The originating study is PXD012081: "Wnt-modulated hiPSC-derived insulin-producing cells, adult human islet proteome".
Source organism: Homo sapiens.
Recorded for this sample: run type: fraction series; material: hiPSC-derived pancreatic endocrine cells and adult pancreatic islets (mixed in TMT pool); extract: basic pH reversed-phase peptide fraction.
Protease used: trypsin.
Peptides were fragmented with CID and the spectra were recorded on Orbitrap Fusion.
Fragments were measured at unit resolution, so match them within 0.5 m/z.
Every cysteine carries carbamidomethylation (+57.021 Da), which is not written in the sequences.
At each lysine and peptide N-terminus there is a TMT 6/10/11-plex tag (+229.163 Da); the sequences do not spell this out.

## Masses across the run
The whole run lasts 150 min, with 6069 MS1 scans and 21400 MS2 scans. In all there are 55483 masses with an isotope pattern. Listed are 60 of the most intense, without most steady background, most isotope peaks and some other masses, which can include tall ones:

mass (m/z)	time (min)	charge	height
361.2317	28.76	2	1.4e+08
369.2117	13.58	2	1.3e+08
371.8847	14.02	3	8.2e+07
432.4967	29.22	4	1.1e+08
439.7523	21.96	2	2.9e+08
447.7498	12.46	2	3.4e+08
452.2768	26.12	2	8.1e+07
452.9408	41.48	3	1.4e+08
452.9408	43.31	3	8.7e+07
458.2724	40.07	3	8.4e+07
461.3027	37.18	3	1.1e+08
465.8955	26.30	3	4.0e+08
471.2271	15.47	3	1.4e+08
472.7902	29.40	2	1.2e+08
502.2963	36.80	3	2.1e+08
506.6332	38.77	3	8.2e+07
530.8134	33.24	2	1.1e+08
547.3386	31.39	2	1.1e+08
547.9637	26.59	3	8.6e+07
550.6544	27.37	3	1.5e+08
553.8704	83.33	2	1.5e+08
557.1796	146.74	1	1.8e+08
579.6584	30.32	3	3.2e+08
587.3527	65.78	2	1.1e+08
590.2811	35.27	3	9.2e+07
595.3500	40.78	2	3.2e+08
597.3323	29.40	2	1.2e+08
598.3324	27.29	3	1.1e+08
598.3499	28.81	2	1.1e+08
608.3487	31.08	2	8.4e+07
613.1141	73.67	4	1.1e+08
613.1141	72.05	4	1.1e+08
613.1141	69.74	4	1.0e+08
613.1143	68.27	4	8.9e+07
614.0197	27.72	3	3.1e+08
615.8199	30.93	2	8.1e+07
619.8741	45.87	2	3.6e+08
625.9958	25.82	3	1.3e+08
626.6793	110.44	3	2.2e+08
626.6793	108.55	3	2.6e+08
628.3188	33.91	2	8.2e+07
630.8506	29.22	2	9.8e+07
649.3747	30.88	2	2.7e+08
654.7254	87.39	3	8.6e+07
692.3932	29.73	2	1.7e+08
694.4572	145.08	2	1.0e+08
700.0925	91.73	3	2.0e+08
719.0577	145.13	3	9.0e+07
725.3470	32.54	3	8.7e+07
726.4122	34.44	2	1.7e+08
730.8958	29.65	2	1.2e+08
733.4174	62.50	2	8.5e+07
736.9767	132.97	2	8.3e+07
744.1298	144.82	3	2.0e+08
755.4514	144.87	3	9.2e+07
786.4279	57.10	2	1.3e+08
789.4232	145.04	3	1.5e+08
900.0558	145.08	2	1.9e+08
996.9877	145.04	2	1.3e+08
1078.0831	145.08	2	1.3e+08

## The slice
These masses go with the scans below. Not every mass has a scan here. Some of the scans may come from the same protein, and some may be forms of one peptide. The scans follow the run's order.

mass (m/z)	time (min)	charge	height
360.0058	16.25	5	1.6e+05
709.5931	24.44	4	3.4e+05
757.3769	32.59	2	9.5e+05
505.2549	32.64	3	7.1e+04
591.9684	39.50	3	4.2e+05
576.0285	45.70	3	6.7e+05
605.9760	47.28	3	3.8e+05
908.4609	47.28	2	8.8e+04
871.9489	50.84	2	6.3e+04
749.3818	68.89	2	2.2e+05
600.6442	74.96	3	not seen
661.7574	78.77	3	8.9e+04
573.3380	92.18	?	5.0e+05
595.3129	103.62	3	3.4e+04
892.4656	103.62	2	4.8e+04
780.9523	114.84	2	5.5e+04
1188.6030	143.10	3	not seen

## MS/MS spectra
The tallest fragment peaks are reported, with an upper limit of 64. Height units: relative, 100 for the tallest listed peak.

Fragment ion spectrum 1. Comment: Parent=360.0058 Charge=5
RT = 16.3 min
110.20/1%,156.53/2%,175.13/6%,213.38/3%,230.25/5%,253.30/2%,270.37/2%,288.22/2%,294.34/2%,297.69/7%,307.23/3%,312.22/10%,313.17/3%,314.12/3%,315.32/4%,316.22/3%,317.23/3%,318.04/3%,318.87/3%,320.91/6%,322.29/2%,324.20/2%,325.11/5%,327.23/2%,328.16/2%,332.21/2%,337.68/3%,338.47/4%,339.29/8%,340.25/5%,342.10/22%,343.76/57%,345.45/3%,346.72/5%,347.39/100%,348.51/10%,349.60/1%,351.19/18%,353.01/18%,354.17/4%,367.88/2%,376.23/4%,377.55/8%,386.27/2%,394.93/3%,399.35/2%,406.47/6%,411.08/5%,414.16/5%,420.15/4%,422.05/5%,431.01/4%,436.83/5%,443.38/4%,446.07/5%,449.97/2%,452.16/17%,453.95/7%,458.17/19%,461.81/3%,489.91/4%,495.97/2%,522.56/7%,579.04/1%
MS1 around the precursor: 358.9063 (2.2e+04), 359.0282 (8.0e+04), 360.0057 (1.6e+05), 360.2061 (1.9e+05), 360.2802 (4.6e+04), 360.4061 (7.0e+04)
Candidates, best first: {"KM(ox)GDHLTNLHR": "99%"}
Peak annotations:
175.13: y1
312.22: y2
377.55: y6++
458.17: b8+++

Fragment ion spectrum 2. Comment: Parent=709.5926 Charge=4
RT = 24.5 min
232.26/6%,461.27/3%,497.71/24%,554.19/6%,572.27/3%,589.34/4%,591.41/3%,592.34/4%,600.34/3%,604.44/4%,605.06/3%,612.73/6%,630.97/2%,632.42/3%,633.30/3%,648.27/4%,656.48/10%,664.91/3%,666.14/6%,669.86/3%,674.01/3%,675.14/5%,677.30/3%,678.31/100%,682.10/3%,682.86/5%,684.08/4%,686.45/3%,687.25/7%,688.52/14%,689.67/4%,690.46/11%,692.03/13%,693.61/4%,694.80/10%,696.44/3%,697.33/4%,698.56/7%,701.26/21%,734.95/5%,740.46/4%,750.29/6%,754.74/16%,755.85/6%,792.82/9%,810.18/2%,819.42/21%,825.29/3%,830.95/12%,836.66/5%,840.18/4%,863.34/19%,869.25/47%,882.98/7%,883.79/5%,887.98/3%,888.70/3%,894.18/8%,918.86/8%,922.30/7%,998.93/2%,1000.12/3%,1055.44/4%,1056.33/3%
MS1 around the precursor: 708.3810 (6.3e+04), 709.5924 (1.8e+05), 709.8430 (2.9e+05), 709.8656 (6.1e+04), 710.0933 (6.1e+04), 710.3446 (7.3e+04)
Candidates, best first: {"KQYDLTGNEEQACNHQNN(deam)GR": "90%", "KQYDLTGNEEQACNHQN(deam)NGR": "10%"}
The site of the modification is ambiguous.
Peak annotations for the first candidate:
232.26: y2
461.27: y4
589.34: y5
600.34: y10++
664.91: y11++
497.71: b4++
754.74: b9++
819.42: b10++
882.98: b11++
792.82: b16+++

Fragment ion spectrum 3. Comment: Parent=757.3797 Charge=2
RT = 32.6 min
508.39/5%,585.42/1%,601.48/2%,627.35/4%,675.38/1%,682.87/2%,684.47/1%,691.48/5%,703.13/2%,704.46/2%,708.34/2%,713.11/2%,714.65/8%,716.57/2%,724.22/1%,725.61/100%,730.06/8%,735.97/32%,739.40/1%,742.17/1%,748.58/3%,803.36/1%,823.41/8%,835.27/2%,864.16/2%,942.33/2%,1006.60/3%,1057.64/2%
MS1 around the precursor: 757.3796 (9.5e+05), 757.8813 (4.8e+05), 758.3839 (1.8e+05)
Candidates, best first: {"YDLSDM(ox)QAVAR": "90%"}
Peak annotations:
691.48: y6
1006.60: y9
508.39: b2
708.34: b4
823.41: b5
748.58: prec-H2O++

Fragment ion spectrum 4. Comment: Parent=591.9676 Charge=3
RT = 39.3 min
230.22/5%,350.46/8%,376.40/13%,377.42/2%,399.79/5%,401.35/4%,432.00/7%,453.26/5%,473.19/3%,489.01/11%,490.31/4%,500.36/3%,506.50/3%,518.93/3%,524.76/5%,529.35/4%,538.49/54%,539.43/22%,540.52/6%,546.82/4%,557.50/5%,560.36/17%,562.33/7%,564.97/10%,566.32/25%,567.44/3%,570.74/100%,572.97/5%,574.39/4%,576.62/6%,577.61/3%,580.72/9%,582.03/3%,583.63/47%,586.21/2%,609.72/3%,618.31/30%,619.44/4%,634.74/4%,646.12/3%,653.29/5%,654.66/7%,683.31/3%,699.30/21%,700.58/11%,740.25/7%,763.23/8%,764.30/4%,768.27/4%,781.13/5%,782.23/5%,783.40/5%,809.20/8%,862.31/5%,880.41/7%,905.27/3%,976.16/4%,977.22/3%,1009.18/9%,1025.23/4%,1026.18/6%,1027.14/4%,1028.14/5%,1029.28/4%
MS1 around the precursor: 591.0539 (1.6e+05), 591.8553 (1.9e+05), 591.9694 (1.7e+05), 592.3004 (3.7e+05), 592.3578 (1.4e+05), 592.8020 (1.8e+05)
Candidates, best first: {"AM(ox)EGEVNVCYK": "99%"}
Peak annotations:
376.40: y1
699.30: y3
506.50: y6++
570.74: y7++
763.23: b5
862.31: b6
489.01: b7++
538.49: b8++
618.31: b9++
377.42: y1 M+1
764.30: b5 M+1

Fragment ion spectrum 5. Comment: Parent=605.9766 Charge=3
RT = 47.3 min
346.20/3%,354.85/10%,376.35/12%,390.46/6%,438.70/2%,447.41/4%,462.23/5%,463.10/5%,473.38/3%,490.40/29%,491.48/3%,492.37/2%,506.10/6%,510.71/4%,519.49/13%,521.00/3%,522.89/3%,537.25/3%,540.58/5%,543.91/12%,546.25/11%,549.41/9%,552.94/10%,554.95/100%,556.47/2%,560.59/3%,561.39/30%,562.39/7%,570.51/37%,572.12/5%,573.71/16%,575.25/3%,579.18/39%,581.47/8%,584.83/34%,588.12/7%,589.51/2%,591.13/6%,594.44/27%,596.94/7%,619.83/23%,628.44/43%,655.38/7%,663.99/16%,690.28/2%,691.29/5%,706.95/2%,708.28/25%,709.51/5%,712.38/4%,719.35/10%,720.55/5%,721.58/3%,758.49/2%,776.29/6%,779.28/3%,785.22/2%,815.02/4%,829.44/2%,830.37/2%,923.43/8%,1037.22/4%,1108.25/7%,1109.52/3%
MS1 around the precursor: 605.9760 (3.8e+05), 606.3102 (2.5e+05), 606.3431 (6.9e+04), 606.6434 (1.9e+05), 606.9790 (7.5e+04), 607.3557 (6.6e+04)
Candidates, best first: {"FDNIGM(ox)NAM(ox)ANK": "99%"}
Peak annotations:
376.35: y1
490.40: y2
561.39: y3
708.28: y4
354.85: y4++
779.28: y5
447.41: y6++
549.41: y8++
719.35: b4
776.29: b5
923.43: b6
462.23: b6++
519.49: b7++
554.95: b8++
628.44: b9++
663.99: b10++
546.25: b8-H2O++ or b8-NH3++
491.48: y2 M+1
562.39: y3 M+1

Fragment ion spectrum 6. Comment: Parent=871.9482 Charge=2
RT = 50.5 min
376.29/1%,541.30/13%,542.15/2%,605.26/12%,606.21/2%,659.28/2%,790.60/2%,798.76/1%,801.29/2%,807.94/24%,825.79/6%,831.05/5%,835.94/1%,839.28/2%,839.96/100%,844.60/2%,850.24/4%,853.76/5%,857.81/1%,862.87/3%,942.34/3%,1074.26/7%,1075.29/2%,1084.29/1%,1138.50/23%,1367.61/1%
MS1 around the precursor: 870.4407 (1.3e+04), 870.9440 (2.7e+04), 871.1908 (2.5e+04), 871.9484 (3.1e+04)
Candidates, best first: {"M(ox)LDPGLM(ox)TCSK": "60%", "none of these": "40%"}
Peak annotations:
376.29: y1
1138.50: y8
605.26: b3
1367.61: b10
862.87: prec-H2O++

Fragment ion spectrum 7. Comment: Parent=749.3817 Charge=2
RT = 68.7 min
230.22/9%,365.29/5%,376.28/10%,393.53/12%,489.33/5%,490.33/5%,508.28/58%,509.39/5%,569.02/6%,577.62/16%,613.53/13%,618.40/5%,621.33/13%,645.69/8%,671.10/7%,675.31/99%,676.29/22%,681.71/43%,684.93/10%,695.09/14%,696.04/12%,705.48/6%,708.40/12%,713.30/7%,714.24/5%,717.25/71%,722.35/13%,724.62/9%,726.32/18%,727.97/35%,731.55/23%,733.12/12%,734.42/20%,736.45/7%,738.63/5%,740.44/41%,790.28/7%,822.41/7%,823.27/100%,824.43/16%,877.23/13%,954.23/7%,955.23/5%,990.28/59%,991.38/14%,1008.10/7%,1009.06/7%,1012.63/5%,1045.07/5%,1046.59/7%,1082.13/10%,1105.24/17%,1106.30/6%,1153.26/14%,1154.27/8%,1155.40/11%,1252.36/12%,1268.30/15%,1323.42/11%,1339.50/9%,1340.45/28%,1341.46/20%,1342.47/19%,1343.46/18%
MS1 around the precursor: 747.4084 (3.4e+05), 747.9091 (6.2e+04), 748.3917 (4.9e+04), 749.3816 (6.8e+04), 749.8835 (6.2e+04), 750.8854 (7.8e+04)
Compared with scan 3, the neutral mass is about 16.00 Da lighter. The peaks in common include that scan's b2, b4 and b5. Shifted by that mass: that scan's y6 to 675.31, y9 to 990.28.
Candidates, best first: {"YDLSDMQAVAR": "99%"}
Peak annotations:
675.31: y6
790.28: y7
877.23: y8
990.28: y9
1105.24: y10
508.28: b2
621.33: b3
708.40: b4
823.27: b5
954.23: b6
1082.13: b7
1153.26: b8
1252.36: b9
1323.42: b10
365.29: a1
740.44: prec-H2O++
509.39: b2 M+1
676.29: y6 M+1
824.43: b5 M+1
955.23: b6 M+1
991.38: y9 M+1
1106.30: y10 M+1
1154.27: b8 M+1

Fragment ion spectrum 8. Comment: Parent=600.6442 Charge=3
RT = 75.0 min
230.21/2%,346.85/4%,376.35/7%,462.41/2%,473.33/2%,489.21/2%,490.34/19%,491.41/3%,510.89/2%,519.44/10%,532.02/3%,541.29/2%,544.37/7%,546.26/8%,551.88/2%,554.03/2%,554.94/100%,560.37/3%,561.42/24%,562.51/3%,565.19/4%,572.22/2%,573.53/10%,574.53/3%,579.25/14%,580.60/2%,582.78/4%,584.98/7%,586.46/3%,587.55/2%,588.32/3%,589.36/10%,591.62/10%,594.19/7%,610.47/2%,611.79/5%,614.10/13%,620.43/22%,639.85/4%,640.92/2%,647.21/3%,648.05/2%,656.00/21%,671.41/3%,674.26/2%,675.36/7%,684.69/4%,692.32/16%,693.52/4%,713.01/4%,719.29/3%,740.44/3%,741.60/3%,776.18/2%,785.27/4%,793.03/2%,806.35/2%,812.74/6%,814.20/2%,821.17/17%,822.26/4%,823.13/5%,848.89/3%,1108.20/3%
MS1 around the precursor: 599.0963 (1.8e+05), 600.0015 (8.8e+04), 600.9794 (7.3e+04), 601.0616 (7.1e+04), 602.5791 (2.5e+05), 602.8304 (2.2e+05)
Compared with scan 5, this peptide measures about 16.00 Da lighter. Shared peaks include scan 5's b4, b7++, b8++, y1, y2 and y3. Shifted by that mass, divided by the ion's charge: scan 5's b9++ to 620.43, b10++ to 656.00, y4 to 692.32, y8++ to 541.29.
Candidates, best first: {"FDNIGM(ox)NAMANK": "99%"}
Peak annotations:
376.35: y1
490.34: y2
561.42: y3
692.32: y4
541.29: y8++
719.29: b4
519.44: b7++
554.94: b8++
620.43: b9++
656.00: b10++
473.33: y2-NH3
544.37: y3-NH3
675.36: y4-NH3
588.32: b3-H2O
589.36: b3-NH3 or y9-NH3++
491.41: y2 M+1
562.51: y3 M+1

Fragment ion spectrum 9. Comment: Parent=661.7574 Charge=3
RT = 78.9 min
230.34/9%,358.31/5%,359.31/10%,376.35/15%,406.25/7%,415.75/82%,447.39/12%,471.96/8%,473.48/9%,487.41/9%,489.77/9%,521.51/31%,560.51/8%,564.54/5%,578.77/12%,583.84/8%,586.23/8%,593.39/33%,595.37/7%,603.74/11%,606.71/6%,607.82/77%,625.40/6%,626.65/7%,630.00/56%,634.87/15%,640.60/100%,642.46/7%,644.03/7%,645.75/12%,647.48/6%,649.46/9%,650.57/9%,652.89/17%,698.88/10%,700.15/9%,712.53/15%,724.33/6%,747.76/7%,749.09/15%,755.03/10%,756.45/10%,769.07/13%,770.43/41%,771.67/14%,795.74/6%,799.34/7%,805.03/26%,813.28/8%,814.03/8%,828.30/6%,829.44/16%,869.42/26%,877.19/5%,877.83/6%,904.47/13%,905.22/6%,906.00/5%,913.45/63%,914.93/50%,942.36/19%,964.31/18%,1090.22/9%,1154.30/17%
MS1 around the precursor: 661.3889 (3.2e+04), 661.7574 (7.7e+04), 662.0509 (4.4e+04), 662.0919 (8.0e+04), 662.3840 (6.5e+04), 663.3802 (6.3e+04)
Candidates, best first: {"QEVNVGKPLIAK": "99%"}
Peak annotations:
376.35: y1
447.39: y2
560.51: y3
770.43: y5
564.54: y6++
593.39: y7++
642.46: y8++
749.09: y10++
487.41: b2
586.23: b3
799.34: b5
607.82: b7++
712.53: b9++
769.07: b10++
359.31: y1-NH3
795.74: b11-H2O++

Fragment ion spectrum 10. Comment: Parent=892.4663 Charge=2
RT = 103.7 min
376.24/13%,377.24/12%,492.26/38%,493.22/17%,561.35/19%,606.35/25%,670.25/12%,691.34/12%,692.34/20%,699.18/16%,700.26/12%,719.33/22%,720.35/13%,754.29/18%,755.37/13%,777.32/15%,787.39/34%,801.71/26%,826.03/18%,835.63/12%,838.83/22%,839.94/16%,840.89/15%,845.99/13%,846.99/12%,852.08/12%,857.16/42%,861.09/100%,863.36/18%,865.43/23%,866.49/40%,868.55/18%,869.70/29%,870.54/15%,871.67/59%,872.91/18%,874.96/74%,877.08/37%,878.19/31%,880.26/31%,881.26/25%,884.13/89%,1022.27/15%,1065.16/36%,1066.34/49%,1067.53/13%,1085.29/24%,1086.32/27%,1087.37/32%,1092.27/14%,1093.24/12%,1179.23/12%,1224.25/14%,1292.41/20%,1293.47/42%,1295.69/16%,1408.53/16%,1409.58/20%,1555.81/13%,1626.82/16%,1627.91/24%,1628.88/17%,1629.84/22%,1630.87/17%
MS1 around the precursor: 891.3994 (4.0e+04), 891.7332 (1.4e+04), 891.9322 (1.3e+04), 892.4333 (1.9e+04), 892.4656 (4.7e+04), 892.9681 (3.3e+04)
Against scan 8, the neutral mass is about 15.99 Da lighter. The peaks in common include that scan's b4, y1, y3 and y4.
Candidates, best first: {"FDNIGMNAMANK": "99%"}
Peak annotations:
376.24: y1
561.35: y3
692.34: y4
877.08: y6
1065.16: y8
1292.41: y10
492.26: b2
606.35: b3
719.33: b4
1408.53: b11
691.34: a4
493.22: b2 M+1
720.35: b4 M+1

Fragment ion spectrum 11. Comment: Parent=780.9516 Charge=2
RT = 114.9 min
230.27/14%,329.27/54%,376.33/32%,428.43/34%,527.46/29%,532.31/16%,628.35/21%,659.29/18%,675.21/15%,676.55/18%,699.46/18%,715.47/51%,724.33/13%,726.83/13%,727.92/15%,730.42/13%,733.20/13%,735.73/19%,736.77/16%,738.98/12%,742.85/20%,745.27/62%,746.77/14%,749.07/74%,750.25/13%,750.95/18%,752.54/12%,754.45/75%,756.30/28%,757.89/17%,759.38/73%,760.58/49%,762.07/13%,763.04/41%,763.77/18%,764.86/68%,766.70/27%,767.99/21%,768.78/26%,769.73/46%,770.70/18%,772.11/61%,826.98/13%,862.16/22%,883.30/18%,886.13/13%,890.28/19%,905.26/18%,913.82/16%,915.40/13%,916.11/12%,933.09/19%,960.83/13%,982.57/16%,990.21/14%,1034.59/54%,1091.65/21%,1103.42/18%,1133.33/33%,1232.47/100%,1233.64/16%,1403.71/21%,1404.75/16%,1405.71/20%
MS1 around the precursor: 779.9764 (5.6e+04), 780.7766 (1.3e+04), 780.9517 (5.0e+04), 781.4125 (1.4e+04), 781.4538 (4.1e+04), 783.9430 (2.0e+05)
Candidates, best first: {"VVVTASFGIEPGR": "99%"}
Peak annotations:
1034.59: y10
1133.33: y11
428.43: b2
527.46: b3
699.46: b5
329.27: y3 or b1
628.35: y6 or b4
915.40: y9-H2O or b7-H2O
1232.47: y12 or b10
772.11: prec-H2O++

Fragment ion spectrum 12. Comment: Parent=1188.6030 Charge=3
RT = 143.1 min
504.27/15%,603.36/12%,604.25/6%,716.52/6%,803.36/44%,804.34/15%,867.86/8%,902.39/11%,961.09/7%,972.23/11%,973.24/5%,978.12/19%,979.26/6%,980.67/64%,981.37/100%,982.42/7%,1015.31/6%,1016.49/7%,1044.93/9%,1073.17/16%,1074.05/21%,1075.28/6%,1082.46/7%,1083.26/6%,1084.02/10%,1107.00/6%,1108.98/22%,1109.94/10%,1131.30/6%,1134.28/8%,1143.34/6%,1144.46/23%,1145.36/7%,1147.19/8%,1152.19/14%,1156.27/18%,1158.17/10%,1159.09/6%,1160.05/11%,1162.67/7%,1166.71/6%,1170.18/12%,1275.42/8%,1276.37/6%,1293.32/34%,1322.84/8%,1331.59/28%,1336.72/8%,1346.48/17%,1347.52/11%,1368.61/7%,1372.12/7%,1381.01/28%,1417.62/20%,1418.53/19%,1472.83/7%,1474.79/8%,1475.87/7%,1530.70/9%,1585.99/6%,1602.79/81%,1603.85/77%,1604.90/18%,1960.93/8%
Candidates, best first: {"TQEDTSSPLSAAGQPENM(ox)DSQQLVSLVQK picked at isotope +1": "75%", "TQ(deam)EDTSSPLSAAGQPENM(ox)DSQQLVSLVQK": "10%"}
Either deamidation, or the instrument picked a heavier isotope.
Peak annotations for the first candidate:
504.27: y2
603.36: y3
716.52: y4
803.36: y5
902.39: y6
867.86: y13++
1960.93: y15
981.37: y15++
1044.93: y16++
1074.05: y17++
1108.98: y18++
1144.46: y19++
1293.32: y22++
1336.72: y23++
1275.42: b10
1346.48: b11
1417.62: b12
1474.79: b13
1602.79: b14
1331.59: b23++
1381.01: b24++
1530.70: b27++
972.23: b17++ or y15-H2O++
604.25: y3 M+1
1276.37: b10 M+1
1347.52: b11 M+1
1418.53: b12 M+1
1475.87: b13 M+1
1603.85: b14 M+1

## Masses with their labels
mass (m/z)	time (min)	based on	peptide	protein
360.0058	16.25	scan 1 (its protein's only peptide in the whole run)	KM(ox)GDHLTNLHR	FTL (rests on one peptide)
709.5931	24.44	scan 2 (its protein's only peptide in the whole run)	KQYDLTGNEEQACNHQNN(deam)GR (site uncertain)	DNAJB14 (rests on one peptide)
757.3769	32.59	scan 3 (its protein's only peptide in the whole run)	YDLSDM(ox)QAVAR	GCNT1 (rests on one peptide)
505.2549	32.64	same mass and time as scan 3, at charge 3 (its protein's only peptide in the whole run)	YDLSDM(ox)QAVAR	GCNT1 (rests on one peptide)
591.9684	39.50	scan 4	AM(ox)EGEVNVCYK	THOC5
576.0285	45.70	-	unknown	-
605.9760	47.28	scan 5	FDNIGM(ox)NAM(ox)ANK	CEBPZ
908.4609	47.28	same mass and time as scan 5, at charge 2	FDNIGM(ox)NAM(ox)ANK	CEBPZ
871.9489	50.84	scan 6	M(ox)LDPGLM(ox)TCSK (uncertain)	CEBPZ, if the peptide is right
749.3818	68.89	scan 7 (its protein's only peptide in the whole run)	YDLSDMQAVAR	GCNT1 (rests on one peptide)
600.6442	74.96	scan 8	FDNIGM(ox)NAMANK	CEBPZ
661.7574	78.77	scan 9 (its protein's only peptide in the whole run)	QEVNVGKPLIAK	MALT1 (rests on one peptide)
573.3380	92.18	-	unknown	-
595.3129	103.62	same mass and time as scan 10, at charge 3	FDNIGMNAMANK	CEBPZ
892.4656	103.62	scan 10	FDNIGMNAMANK	CEBPZ
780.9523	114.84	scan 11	VVVTASFGIEPGR	ACSS3
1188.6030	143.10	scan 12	TQEDTSSPLSAAGQPENM(ox)DSQQLVSLVQK picked at isotope +1 (uncertain)	TRRAP